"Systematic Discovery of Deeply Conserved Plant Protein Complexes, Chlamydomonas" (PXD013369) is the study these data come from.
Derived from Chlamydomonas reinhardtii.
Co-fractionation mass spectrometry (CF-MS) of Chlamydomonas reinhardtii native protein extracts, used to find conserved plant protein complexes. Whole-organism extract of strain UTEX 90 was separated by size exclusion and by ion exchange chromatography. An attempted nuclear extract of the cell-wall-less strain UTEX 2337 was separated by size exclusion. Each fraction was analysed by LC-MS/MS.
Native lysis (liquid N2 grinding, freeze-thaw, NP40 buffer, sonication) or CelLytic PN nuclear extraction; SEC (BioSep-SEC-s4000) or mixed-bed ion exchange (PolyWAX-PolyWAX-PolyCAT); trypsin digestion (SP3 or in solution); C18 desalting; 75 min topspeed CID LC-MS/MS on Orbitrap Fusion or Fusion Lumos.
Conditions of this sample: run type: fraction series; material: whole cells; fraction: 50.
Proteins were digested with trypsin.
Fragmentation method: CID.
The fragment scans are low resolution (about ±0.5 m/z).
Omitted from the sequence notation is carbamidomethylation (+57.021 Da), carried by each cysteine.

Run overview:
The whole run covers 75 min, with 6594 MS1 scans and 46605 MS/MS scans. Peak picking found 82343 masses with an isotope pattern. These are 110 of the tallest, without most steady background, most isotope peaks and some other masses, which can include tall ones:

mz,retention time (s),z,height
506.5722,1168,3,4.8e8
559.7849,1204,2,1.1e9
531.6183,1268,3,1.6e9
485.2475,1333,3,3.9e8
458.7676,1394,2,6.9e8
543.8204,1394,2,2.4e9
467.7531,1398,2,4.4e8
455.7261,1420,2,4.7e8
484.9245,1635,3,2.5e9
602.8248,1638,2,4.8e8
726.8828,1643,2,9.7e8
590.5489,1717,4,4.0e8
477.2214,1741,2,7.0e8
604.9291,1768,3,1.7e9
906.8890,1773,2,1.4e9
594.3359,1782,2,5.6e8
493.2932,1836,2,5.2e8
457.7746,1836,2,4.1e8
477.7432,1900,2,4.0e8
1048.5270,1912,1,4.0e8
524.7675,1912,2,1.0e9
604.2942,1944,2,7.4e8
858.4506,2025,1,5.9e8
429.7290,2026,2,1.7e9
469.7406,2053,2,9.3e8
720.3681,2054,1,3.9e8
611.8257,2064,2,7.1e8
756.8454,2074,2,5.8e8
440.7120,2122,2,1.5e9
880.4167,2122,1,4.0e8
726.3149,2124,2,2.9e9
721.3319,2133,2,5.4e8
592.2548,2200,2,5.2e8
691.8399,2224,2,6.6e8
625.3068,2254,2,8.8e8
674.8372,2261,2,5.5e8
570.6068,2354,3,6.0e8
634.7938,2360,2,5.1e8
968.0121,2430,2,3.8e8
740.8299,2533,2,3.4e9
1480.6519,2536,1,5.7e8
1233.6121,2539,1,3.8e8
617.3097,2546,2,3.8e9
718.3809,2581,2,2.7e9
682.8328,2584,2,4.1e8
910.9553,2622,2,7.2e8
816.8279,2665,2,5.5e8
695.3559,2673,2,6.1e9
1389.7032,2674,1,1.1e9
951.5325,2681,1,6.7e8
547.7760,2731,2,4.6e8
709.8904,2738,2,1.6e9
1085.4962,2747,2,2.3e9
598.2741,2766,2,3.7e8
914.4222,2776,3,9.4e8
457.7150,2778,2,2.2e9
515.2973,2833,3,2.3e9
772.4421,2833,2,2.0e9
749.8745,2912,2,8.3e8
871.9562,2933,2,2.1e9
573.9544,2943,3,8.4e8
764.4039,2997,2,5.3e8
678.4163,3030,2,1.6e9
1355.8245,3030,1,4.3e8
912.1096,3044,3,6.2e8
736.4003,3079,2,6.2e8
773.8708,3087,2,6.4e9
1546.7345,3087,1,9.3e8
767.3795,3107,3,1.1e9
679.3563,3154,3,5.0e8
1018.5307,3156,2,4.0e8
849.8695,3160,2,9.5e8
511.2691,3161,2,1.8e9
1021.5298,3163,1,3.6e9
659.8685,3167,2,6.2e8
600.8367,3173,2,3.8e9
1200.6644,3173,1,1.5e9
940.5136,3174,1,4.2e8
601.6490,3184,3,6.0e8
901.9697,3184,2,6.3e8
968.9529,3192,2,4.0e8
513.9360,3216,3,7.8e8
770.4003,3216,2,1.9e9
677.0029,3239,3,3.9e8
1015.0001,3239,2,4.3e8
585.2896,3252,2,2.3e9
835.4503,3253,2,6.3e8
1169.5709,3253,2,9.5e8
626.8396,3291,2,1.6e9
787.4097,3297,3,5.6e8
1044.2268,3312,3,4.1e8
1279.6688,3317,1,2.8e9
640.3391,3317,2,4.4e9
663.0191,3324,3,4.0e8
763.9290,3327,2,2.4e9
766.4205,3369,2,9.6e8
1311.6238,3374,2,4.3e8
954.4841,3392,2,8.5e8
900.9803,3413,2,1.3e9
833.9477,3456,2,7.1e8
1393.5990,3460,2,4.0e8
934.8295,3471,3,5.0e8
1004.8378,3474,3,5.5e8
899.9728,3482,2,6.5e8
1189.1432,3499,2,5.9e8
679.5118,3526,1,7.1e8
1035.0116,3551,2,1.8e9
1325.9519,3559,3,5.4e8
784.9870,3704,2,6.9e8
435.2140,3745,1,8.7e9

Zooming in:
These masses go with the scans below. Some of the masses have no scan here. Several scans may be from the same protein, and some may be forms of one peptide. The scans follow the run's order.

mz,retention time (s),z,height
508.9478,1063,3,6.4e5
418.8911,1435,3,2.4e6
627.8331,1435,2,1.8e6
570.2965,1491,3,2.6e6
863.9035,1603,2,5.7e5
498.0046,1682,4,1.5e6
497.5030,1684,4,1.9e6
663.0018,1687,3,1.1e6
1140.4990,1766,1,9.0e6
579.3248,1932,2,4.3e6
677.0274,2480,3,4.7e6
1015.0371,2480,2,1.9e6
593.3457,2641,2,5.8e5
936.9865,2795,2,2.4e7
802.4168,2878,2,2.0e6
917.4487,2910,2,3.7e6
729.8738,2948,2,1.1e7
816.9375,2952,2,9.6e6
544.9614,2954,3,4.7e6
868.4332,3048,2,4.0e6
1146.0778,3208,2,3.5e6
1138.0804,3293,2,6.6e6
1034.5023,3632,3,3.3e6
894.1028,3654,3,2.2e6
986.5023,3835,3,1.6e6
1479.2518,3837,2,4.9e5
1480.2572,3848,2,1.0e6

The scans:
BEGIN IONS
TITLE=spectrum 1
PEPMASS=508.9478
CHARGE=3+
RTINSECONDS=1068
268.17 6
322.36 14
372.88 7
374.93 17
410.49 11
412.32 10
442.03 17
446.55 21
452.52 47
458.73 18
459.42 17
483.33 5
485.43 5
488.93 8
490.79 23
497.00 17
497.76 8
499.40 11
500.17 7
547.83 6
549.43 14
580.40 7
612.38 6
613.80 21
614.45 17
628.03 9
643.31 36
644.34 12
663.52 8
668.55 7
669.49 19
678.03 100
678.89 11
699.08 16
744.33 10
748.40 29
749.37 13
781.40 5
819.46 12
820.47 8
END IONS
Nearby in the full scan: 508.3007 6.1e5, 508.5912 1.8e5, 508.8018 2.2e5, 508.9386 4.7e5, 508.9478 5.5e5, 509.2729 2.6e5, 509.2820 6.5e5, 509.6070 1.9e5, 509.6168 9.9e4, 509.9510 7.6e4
Likeliest peptide: KAAPAAASLTPAHYR
Est. probability: 0.90
Annotated peaks:
322.36 y5++
372.88 y6++
442.03 b10++
499.40 y9-H2O++
628.03 y12++
643.31 y5
644.34 y5 13C
663.52 y13++
668.55 b8
699.08 y14++
744.33 y6
781.40 b9

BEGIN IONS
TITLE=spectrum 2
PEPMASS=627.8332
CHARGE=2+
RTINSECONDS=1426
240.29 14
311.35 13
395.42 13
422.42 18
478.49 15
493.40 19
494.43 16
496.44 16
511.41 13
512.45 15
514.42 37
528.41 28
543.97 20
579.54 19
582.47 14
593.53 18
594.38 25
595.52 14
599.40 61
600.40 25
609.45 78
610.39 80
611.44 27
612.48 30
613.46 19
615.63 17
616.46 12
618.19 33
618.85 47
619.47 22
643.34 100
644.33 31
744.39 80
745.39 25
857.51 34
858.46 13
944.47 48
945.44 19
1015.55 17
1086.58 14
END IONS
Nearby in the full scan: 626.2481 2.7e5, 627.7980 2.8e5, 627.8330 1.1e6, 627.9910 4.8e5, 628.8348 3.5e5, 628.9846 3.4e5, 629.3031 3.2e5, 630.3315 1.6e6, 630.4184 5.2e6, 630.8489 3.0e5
Compared with scan 1, the neutral mass is about 270.17 Da lighter. Recurring here: scan 1's y5 and y6. Moved by the same mass: scan 1's b9 to 511.41 (b6 here).
Likeliest peptide: PAAASLTPAHYR
Est. probability: 0.99
Annotated peaks:
240.29 b3
511.41 b6
543.97 y10++
579.54 y11++
594.38 b7-H2O
612.48 b7
618.85 parent-H2O++
643.34 y5
644.33 y5 13C
744.39 y6
745.39 y6 13C
857.51 y7
858.46 y7 13C
944.47 y8
945.44 y8 13C
1015.55 y9
1086.58 y10

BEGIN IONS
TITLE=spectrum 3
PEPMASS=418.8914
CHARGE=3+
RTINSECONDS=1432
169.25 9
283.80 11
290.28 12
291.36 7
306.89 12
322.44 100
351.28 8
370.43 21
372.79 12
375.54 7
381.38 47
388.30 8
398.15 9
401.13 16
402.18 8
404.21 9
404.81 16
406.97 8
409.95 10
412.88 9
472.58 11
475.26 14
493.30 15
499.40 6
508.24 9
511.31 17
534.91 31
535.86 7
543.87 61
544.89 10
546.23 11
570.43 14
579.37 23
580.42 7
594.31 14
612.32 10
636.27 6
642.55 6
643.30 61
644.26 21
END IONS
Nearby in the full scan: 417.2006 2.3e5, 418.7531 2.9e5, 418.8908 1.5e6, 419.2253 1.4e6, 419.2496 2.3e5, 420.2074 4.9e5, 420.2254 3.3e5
Same neutral mass as scan 2, in a different charge state and at about the same time. Shared peaks include scan 2's b6, b7, y5, y10++ and y11++.
Likeliest peptide: PAAASLTPAHYR
Est. probability: 0.99
Annotated peaks:
306.89 b7++
322.44 y5++
372.79 y6++
398.15 b5
412.88 parent-H2O+++
475.26 y3
493.30 b6-H2O
499.40 y9-H2O++
508.24 y9++
511.31 b6
534.91 y10-H2O++
543.87 y10++
546.23 y4
570.43 y11-H2O++
579.37 y11++
594.31 b7-H2O
612.32 b7
643.30 y5
644.26 y5 13C

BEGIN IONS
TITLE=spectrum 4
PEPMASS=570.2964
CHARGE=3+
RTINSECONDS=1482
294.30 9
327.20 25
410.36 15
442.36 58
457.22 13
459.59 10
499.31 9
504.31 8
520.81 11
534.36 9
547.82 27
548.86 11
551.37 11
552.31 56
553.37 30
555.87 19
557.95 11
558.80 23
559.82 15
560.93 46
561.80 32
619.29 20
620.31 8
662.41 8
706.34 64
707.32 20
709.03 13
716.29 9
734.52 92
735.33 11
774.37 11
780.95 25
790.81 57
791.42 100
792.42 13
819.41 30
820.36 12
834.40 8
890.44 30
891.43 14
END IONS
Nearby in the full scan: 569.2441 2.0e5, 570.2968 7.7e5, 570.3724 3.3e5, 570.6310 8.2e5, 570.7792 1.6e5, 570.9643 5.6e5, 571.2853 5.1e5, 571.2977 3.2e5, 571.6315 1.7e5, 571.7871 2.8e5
Likeliest peptide: KIGEAYEVLSDDNKK
Est. probability: 0.99
Annotated peaks:
410.36 y7++
499.31 b5
504.31 y4
619.29 y5
620.31 y5 13C
662.41 b6
706.34 y6
707.32 y6 13C
709.03 b13-H2O++
734.52 y13++
790.81 y14++
791.42 b7
792.42 b7 13C
819.41 y7
820.36 y7 13C
890.44 b8
891.43 b8 13C

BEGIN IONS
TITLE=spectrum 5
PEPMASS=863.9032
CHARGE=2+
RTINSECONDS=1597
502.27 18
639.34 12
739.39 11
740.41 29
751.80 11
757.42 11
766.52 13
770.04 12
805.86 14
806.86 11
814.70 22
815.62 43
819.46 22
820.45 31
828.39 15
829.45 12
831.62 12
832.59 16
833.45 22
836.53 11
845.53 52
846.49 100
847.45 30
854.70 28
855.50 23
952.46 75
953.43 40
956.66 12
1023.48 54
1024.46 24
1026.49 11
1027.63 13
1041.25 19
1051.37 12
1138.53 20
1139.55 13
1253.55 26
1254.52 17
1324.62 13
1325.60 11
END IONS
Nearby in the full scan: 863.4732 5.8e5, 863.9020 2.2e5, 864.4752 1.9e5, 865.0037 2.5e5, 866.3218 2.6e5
Likeliest peptide: STTLADDAPDTHGAAQR
Est. probability: 0.99
Annotated peaks:
502.27 y5
639.34 y6
740.41 y7
757.42 b8-H2O
770.04 y15++
820.45 y16++
952.46 y9
953.43 y9 13C
1023.48 y10
1024.46 y10 13C
1138.53 y11
1139.55 y11 13C
1253.55 y12
1254.52 y12 13C
1324.62 y13
1325.60 y13 13C

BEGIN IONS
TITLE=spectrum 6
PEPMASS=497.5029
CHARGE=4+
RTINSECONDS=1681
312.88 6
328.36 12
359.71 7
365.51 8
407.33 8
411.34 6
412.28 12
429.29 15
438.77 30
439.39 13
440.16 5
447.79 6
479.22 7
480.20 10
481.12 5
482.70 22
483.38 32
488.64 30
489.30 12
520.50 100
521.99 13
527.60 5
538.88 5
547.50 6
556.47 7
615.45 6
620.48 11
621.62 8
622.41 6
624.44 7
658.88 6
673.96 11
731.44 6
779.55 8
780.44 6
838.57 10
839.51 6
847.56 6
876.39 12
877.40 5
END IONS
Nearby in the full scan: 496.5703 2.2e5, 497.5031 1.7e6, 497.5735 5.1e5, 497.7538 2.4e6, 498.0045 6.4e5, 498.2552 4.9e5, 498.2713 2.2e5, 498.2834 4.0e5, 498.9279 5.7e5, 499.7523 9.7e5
Likeliest peptide: KYHPDVNKEPGAEDLFK
Est. probability: 0.99
Annotated peaks:
328.36 b8+++
407.33 y3
412.28 b3-NH3
429.29 b3
438.77 y8++
489.30 b13+++
520.50 y14+++
556.47 b9++
620.48 y16+++
673.96 y12++
731.44 y13++
779.55 y7
838.57 b15-H2O++
847.56 b15++
876.39 y8
877.40 y8 13C

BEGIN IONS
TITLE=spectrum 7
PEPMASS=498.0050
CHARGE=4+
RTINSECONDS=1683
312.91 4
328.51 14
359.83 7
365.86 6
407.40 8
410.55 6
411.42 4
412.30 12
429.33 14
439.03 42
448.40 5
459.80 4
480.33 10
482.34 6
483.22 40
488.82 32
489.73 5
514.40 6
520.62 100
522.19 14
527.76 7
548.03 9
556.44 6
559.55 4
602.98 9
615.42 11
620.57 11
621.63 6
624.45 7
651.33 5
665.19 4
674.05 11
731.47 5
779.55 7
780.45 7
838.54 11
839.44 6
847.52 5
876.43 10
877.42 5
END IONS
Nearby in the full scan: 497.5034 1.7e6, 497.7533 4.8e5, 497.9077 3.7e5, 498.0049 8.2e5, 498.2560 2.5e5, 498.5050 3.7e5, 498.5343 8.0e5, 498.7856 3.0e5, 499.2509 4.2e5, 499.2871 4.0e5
Likeliest peptide: KYHPDVNKEPGAEDLFK with an M+2 precursor
Est. probability: 0.99
Annotated peaks:
328.51 b8+++
407.40 y3
412.30 b3-NH3
429.33 b3
439.03 y8++
520.62 y14+++
522.19 y4
556.44 b9++
615.42 y11-H2O++
620.57 y16+++
651.33 y5
674.05 y12++
731.47 y13++
779.55 y7
838.54 b15-H2O++
847.52 b15++
876.43 y8
877.42 y8 13C

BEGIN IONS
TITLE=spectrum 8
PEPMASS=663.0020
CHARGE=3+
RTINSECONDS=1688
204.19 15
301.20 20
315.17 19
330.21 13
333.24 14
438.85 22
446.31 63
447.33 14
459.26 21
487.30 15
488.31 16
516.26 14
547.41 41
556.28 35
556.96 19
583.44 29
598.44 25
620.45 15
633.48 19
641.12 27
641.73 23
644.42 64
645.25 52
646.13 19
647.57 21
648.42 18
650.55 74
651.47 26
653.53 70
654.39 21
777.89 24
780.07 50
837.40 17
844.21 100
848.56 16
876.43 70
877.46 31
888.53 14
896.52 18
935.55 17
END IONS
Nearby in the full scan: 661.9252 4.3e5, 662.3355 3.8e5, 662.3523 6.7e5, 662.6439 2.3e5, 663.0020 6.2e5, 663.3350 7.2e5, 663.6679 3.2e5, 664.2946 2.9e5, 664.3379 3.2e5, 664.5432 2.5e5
The same neutral mass as scan 6, at another charge and at about the same time. Recurring here: that scan's b9++, y8, y8++ and y16+++.
Likeliest peptide: KYHPDVNKEPGAEDLFK
Est. probability: 0.90
Annotated peaks:
204.19 y3++
438.85 y8++
446.31 b12+++
488.31 y13+++
547.41 b9-H2O++
556.28 b9++
620.45 y16+++
633.48 b11++
780.07 y14++
837.40 b7-NH3
848.56 y15++
876.43 y8
877.46 y8 13C

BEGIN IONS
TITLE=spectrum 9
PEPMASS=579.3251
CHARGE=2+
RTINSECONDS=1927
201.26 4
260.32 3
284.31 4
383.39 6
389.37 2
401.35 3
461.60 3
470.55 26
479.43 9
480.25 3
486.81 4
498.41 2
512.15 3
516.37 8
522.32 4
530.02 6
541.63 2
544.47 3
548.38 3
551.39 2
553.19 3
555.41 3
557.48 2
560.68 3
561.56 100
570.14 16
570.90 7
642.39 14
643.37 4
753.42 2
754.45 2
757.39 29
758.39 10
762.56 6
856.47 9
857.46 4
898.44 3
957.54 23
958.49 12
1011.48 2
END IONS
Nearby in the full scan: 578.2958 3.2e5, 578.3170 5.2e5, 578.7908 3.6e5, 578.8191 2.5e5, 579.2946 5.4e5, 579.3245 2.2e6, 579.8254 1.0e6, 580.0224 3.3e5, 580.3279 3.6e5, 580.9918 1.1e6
Likeliest peptide: VTTVDGPVELK
Est. probability: 0.99
Annotated peaks:
201.26 b2
260.32 y2
383.39 b4-H2O
389.37 y3
401.35 b4
470.55 y9-H2O++
479.43 y9++
498.41 b5-H2O
516.37 b5
555.41 b6-H2O
570.14 parent-H2O++
642.39 y6
643.37 y6 13C
757.39 y7
758.39 y7 13C
856.47 y8
857.46 y8 13C
898.44 b9
957.54 y9
958.49 y9 13C
1011.48 b10

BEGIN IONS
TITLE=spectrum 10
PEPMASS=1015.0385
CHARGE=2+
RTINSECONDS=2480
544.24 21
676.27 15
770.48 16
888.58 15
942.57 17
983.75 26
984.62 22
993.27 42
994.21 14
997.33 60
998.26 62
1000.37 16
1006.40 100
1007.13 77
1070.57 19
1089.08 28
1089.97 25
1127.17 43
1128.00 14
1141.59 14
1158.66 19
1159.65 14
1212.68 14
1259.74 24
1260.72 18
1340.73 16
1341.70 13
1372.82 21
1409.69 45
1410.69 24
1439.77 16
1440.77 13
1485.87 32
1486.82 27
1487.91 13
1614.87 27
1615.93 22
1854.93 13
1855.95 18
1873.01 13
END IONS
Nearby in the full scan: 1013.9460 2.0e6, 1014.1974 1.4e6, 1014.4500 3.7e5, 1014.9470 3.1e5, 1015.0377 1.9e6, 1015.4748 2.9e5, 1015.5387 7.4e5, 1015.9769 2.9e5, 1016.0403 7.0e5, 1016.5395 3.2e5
Likeliest peptide: REEEILTAQAAQVSSQIR
Est. probability: 0.99
Annotated peaks:
544.24 b4
770.48 b6
888.58 y8
942.57 b8 or y9-NH3
1006.40 parent-H2O++
1070.57 b9
1141.59 b10
1158.66 y11
1159.65 y11 13C
1212.68 b11
1259.74 y12
1260.72 y12 13C
1340.73 b12
1341.70 b12 13C
1372.82 y13
1439.77 b13
1440.77 b13 13C
1485.87 y14
1486.82 y14 13C
1614.87 y15
1615.93 y15 13C
1854.93 b17
1855.95 y17-NH3
1873.01 y17

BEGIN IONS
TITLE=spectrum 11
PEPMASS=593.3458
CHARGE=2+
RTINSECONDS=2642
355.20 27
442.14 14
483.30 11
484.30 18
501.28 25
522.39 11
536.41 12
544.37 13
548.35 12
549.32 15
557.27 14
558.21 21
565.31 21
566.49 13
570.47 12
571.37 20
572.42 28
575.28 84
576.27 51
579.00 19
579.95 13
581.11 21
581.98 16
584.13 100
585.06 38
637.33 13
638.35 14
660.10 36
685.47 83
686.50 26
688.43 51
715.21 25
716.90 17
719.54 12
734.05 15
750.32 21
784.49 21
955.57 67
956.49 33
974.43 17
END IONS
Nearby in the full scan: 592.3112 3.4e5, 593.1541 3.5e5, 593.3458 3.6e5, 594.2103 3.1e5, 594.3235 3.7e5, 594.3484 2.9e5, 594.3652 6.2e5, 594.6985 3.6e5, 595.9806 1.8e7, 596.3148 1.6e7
Likeliest peptide: TEGNVINLVVK
Est. probability: 0.90
Annotated peaks:
483.30 b5-H2O
484.30 b5-NH3
501.28 b5
572.42 y5
584.13 parent-H2O++
685.47 y6
686.50 y6 13C
784.49 y7
955.57 y9
956.49 y9 13C

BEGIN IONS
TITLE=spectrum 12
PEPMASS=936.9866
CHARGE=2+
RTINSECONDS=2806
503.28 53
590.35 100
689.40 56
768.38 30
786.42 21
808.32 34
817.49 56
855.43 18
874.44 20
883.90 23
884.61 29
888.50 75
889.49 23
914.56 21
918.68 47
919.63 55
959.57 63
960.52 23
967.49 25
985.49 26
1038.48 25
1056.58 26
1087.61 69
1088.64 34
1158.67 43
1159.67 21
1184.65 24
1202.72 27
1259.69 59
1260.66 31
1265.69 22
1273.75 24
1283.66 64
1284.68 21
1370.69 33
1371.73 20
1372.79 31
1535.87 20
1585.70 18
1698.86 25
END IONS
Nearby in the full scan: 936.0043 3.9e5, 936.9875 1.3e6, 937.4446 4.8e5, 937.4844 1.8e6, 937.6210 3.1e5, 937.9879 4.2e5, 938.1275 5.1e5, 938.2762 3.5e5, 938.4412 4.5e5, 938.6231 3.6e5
Compared with scan 10, this peptide measures about 156.10 Da lighter. Recurring here: scan 10's y8, y11, y12 and y13. Moved by the same mass: that scan's b9 to 914.56 (b8 here), b10 to 985.49 (b9 here), b11 to 1056.58 (b10 here), b12 to 1184.65 (b11 here), b13 to 1283.66 (b12 here).
Likeliest peptide: EEEILTAQAAQVSSQIR
Est. probability: 0.99
Annotated peaks:
503.28 y4
590.35 y5
689.40 y6
768.38 b7-H2O
786.42 b7
808.32 y15++
817.49 y7
888.50 y8
889.49 y8 13C
914.56 b8
959.57 y9
960.52 y9 13C
967.49 b9-H2O
985.49 b9
1038.48 b10-H2O
1056.58 b10
1087.61 y10
1088.64 y10 13C
1158.67 y11
1159.67 y11 13C
1184.65 b11
1259.69 y12
1260.66 y12 13C
1265.69 b12-H2O
1283.66 b12
1284.68 b12 13C
1370.69 b13
1371.73 b13 13C
1372.79 y13
1585.70 b15
1698.86 b16

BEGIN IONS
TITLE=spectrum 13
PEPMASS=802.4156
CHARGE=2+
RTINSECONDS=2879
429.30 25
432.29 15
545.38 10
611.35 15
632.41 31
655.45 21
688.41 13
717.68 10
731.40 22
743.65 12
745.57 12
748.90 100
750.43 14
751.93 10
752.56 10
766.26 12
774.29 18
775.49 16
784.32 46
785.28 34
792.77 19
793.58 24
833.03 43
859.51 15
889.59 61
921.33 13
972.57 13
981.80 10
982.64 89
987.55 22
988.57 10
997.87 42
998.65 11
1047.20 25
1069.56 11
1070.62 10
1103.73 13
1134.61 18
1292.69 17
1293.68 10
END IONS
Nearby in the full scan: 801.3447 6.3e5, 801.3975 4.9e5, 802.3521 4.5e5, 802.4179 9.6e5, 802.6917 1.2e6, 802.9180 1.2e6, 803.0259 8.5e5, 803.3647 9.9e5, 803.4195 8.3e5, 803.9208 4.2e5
Likeliest peptide: TPLGTFQQVSLCPR
Est. probability: 0.99
Annotated peaks:
432.29 y3
545.38 y4
632.41 y5
731.40 y6
745.57 b7
751.93 y13++
793.58 parent-H2O++
859.51 y7
972.57 b9
987.55 y8
988.57 y8 13C
1134.61 y9
1292.69 y11
1293.68 y11 13C

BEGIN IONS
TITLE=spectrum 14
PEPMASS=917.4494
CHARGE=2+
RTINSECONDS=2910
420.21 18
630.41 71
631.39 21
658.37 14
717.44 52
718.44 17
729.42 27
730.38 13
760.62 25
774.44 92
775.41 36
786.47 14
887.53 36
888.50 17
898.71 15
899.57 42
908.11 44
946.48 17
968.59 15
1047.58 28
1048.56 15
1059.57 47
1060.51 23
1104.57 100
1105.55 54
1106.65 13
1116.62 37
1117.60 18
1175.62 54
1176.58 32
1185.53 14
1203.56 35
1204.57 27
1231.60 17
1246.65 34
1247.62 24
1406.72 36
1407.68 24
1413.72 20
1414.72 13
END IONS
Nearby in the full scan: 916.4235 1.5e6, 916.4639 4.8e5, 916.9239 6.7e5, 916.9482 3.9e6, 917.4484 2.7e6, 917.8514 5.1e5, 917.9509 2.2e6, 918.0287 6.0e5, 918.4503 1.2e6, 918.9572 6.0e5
Likeliest peptide: ALEICAAGCIGSPLSADK with an M+1 precursor
Est. probability: 0.99
Annotated peaks:
420.21 y4
630.41 y6
631.39 y6 13C
658.37 b6
717.44 y7
718.44 y7 13C
729.42 b7
730.38 b7 13C
760.62 y15++
774.44 y8
775.41 y8 13C
786.47 b8
887.53 y9
888.50 y9 13C
908.11 parent-H2O++
946.48 b9
1047.58 y10
1048.56 y10 13C
1059.57 b10
1060.51 b10 13C
1104.57 y11
1105.55 y11 13C
1116.62 b11
1117.60 b11 13C
1175.62 y12
1176.58 y12 13C
1185.53 b12-H2O
1203.56 b12
1204.57 b12 13C
1246.65 y13
1247.62 y13 13C
1406.72 y14
1407.68 y14 13C
1413.72 b14
1414.72 b14 13C

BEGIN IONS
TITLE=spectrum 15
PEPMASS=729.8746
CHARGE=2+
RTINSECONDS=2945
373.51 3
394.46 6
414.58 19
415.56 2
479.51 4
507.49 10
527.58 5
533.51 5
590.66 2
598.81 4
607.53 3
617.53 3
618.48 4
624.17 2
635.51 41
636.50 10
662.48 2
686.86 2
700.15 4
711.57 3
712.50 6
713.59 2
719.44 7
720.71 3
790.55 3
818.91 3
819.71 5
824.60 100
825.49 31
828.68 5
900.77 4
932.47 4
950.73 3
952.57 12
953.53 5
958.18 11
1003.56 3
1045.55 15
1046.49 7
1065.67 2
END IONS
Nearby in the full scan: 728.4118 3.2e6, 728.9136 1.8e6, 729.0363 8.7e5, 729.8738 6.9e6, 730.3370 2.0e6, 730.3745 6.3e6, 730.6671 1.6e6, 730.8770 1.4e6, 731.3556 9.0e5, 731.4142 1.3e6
Likeliest peptide: FDMLQPEAIPAAR
Est. probability: 0.99
Annotated peaks:
394.46 b3
414.58 y4
415.56 y4 13C
479.51 a4
507.49 b4
527.58 y5
533.51 y10++
607.53 a5
617.53 b5-H2O
618.48 b5-NH3
635.51 b5
636.50 b5 13C
824.60 y8
825.49 y8 13C
952.57 y9
953.53 y9 13C
1045.55 b9
1046.49 b9 13C

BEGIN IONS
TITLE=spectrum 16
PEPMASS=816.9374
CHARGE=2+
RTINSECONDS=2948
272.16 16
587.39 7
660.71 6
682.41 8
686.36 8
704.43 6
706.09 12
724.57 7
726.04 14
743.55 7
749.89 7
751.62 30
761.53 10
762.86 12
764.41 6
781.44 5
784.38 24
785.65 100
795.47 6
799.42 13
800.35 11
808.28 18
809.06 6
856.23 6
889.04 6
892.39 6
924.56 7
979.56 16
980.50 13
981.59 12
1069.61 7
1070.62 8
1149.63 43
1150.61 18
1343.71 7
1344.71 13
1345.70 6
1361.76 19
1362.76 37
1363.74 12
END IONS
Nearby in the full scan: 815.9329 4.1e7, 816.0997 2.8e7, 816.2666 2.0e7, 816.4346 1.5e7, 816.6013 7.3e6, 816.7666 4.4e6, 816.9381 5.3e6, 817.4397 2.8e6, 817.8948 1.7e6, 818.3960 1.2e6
Likeliest peptide: EALHLAEGLAGLADPR
Est. probability: 0.90
Annotated peaks:
272.16 y2
660.71 y13++
682.41 y7-NH3
743.55 y15-H2O++
764.41 b7
795.47 y8-NH3
808.28 parent-H2O++
1069.61 y11
1343.71 b14-H2O
1361.76 b14

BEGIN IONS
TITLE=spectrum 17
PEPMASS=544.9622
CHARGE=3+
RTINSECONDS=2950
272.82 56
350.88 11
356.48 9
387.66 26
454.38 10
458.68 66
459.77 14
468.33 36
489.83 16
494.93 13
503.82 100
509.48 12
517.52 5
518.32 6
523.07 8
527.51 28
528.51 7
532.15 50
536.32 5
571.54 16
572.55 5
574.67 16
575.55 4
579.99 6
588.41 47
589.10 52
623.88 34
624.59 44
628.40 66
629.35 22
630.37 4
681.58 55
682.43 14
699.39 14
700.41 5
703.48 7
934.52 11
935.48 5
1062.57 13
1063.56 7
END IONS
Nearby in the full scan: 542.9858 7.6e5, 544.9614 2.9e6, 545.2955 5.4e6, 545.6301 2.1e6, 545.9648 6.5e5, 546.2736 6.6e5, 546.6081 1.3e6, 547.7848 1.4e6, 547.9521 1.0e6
Likeliest peptide: EALHLAEGLAGLADPR
Est. probability: 0.90
Annotated peaks:
523.07 b11-H2O++
532.15 b11++
536.32 a5
571.54 y5
572.55 y5 13C
588.41 b12++
623.88 b13++
628.40 y6
629.35 y6 13C
681.58 b14++
699.39 y7
700.41 y7 13C
934.52 b9
935.48 b9 13C
1062.57 b11
1063.56 b11 13C

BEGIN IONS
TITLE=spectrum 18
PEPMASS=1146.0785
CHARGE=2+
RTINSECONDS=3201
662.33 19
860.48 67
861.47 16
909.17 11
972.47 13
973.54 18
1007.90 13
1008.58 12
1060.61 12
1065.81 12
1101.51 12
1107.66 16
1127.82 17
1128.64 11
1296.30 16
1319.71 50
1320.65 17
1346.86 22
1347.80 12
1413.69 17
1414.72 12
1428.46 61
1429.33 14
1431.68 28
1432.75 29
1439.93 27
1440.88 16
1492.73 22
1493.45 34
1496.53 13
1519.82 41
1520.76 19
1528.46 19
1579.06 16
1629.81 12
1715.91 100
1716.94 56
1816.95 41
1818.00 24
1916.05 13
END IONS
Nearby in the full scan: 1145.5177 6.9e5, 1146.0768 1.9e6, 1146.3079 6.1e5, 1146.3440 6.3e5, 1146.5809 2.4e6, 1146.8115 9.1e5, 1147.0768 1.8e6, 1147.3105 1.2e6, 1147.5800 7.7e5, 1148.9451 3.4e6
Likeliest peptide: M[+15.9949]EVVTPVSLGDSSLPTPAEAFK
Est. probability: 0.99
Annotated peaks:
662.33 y6
860.48 y8
861.47 y8 13C
909.17 y18++
972.47 b9
973.54 y9
1060.61 y10
1319.71 y13
1320.65 y13 13C
1413.69 b14-H2O
1431.68 b14
1432.75 y14
1519.82 y15
1520.76 y15 13C
1629.81 b16
1715.91 y17
1716.94 y17 13C
1816.95 y18
1818.00 y18 13C
1916.05 y19

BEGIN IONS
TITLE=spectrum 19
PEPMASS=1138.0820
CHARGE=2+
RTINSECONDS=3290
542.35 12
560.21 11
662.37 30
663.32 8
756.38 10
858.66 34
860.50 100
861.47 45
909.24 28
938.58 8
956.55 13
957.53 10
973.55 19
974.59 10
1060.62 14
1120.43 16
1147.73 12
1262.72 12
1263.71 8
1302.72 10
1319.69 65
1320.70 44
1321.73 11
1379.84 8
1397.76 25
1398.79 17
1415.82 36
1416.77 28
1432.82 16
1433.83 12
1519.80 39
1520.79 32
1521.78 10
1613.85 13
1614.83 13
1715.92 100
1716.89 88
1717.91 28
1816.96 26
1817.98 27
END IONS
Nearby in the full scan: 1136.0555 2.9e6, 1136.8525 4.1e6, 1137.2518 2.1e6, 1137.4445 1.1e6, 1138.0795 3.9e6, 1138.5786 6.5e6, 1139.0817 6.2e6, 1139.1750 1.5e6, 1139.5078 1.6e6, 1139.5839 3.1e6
Relative to scan 18, the neutral mass is about 15.99 Da lighter. The peaks in common include that scan's y9, y10, y13, y14, y15, y17, y18 and y18++. Moved by the same mass: that scan's b9 to 956.55, b14 to 1415.82, b16 to 1613.85.
Likeliest peptide: MEVVTPVSLGDSSLPTPAEAFK
Est. probability: 0.99
Annotated peaks:
542.35 b5-H2O
560.21 b5
662.37 y6
663.32 y6 13C
756.38 b7
858.66 y17++
860.50 y8
861.47 y8 13C
909.24 y18++
938.58 b9-H2O
956.55 b9
957.53 b9 13C
973.55 y9
974.59 y9 13C
1060.62 y10
1147.73 y11
1262.72 y12
1263.71 y12 13C
1302.72 b13
1319.69 y13
1320.70 y13 13C
1397.76 b14-H2O
1398.79 b14-H2O 13C
1415.82 b14
1416.77 b14 13C
1432.82 y14
1433.83 y14 13C
1519.80 y15
1520.79 y15 13C
1613.85 b16
1614.83 b16 13C
1715.92 y17
1716.89 y17 13C
1816.96 y18
1817.98 y18 13C

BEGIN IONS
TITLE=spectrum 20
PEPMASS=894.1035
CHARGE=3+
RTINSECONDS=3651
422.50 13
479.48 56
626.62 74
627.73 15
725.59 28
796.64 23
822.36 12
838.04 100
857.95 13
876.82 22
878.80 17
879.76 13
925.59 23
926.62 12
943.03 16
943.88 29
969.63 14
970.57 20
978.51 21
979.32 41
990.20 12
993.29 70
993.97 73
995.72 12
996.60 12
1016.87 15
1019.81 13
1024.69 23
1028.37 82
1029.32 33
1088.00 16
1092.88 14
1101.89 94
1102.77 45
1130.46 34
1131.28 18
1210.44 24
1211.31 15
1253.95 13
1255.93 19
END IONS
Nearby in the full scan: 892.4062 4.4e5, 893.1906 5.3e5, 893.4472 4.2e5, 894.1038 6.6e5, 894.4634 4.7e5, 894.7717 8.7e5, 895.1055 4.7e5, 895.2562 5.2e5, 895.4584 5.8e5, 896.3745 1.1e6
Likeliest peptide: AVPGEDDKVDLQLDFLEAVFGCSR
Est. probability: 0.90
Annotated peaks:
422.50 y3
479.48 y4
626.62 y5
627.73 y5 13C
725.59 y6
796.64 y7
822.36 b15++
876.82 y15-H2O++
878.80 b16++
925.59 y8
926.62 y8 13C
943.03 b17++
990.20 y17-H2O++
1028.37 b19++
1092.88 b20-H2O++
1101.89 b20++
1130.46 b21++
1210.44 b22++
1253.95 b23++
1255.93 y22++

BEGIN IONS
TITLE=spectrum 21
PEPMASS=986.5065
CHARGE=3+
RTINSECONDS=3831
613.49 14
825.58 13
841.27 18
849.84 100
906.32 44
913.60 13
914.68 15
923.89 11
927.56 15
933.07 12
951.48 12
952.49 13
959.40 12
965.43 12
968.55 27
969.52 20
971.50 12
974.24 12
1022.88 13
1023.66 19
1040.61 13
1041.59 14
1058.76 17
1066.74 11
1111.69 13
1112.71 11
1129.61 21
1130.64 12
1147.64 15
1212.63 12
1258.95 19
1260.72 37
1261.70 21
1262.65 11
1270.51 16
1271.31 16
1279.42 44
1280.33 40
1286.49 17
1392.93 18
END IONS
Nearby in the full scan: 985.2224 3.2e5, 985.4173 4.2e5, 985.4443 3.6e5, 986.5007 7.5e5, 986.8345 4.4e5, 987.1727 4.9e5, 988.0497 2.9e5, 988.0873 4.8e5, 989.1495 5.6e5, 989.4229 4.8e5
Likeliest peptide: EGVLAQMLASFLPNDNGACNGLANLLVR
Est. probability: 0.90
Annotated peaks:
849.84 y16++
906.32 y17++
913.60 b9
1058.76 y20++
1111.69 y10-H2O
1112.71 y10-H2O 13C
1129.61 y10
1147.64 b11
1260.72 b12
1261.70 b12 13C
1271.31 y24-H2O++
1286.49 b25++

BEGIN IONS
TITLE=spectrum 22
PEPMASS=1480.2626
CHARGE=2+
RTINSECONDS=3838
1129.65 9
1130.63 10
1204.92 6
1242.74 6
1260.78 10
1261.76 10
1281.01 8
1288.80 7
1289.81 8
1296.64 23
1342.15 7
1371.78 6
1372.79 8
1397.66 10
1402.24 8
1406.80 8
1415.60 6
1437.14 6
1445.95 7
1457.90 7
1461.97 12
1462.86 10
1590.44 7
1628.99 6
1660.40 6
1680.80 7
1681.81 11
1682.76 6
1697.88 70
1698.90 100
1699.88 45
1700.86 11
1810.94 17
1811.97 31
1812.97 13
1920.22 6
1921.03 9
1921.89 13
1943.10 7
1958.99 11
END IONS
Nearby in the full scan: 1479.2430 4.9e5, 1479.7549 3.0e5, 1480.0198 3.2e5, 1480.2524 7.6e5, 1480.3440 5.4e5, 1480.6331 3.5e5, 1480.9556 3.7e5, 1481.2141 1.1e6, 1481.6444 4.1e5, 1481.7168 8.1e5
Likeliest peptide: EGVLAQMLASFLPNDNGACN[+0.9840]GLANLLVR with an M+1 precursor
Est. probability: 0.60
Other candidates: EGVLAQMLASFLPNDNGACNGLAN[+0.9840]LLVR with an M+1 precursor (prob. 0.15); EGVLAQMLASFLPNDNGACNGLANLLVR with an M+2 precursor (prob. 0.10)
The 1 Da shift has two readings: isotope or deamidation.
Annotated peaks under the best match:
1129.65 b11-H2O
1130.63 y10 or b11-NH3
1242.74 b12-H2O
1260.78 b12
1261.76 b12 13C
1281.01 y24++
1372.79 y13
1680.80 y16-H2O
1681.81 y16-NH3
1682.76 y16-NH3 13C
1698.90 y16
1699.88 y16 13C
1810.94 b18-H2O
1811.97 y17
1812.97 y17 13C
1958.99 y18

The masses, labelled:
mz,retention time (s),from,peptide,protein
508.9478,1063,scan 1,KAAPAAASLTPAHYR,Uncharacterized protein (A0A2K3E4N7)
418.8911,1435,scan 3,PAAASLTPAHYR,Uncharacterized protein (A0A2K3E4N7)
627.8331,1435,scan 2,PAAASLTPAHYR,Uncharacterized protein (A0A2K3E4N7)
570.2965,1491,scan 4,KIGEAYEVLSDDNKK,CDJ1
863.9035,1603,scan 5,STTLADDAPDTHGAAQR,Uncharacterized protein (A0A2K3E4N7)
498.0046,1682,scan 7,KYHPDVNKEPGAEDLFK with an M+2 precursor,CDJ1
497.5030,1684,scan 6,KYHPDVNKEPGAEDLFK,CDJ1
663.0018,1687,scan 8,KYHPDVNKEPGAEDLFK,CDJ1
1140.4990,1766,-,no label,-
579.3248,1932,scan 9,VTTVDGPVELK,CDJ1
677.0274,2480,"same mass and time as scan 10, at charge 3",REEEILTAQAAQVSSQIR,Uncharacterized protein (A0A2K3E4N7)
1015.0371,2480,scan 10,REEEILTAQAAQVSSQIR,Uncharacterized protein (A0A2K3E4N7)
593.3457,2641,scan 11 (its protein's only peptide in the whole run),TEGNVINLVVK,Small ubiquitin-related modifier (A8J3A8) (rests on one peptide)
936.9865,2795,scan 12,EEEILTAQAAQVSSQIR,Uncharacterized protein (A0A2K3E4N7)
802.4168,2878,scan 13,TPLGTFQQVSLCPR,CDJ1
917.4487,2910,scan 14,ALEICAAGCIGSPLSADK with an M+1 precursor,Uncharacterized protein (A0A2K3E4N7)
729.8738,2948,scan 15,FDMLQPEAIPAAR,Uncharacterized protein (A0A2K3E4N7)
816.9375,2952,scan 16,EALHLAEGLAGLADPR,Uncharacterized protein (A0A2K3E4N7)
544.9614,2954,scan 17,EALHLAEGLAGLADPR,Uncharacterized protein (A0A2K3E4N7)
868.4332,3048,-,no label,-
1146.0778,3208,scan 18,M[+15.9949]EVVTPVSLGDSSLPTPAEAFK,Uncharacterized protein (A0A2K3E4N7)
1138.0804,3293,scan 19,MEVVTPVSLGDSSLPTPAEAFK,Uncharacterized protein (A0A2K3E4N7)
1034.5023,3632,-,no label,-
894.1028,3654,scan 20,AVPGEDDKVDLQLDFLEAVFGCSR,CDJ1
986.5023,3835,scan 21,EGVLAQMLASFLPNDNGACNGLANLLVR,Uncharacterized protein (A0A2K3E4N7)
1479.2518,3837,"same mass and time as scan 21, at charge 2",EGVLAQMLASFLPNDNGACNGLANLLVR,Uncharacterized protein (A0A2K3E4N7)
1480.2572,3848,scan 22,EGVLAQMLASFLPNDNGACN[+0.9840]GLANLLVR with an M+1 precursor (uncertain),Uncharacterized protein (A0A2K3E4N7)

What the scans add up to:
- Scans 1, 2, 3, 5, 10, 12, 14, 15, 16, 17, 18, 19, 21 and 22: 10 peptides of Uncharacterized protein (CHLRE_01g001100v5, A0A2K3E4N7). These scans cover residues 124-169, 171-187, 264-276, 327-344, 384-414 and 632-653 of its 681 residues.
- Scans 4, 6, 7, 8, 9, 13 and 20: 5 peptides of Chloroplast DnaJ-like protein 1 (CDJ1, Q66YD3). These scans cover residues 74-105, 167-190, 232-245 and 341-351 of its 418 residues.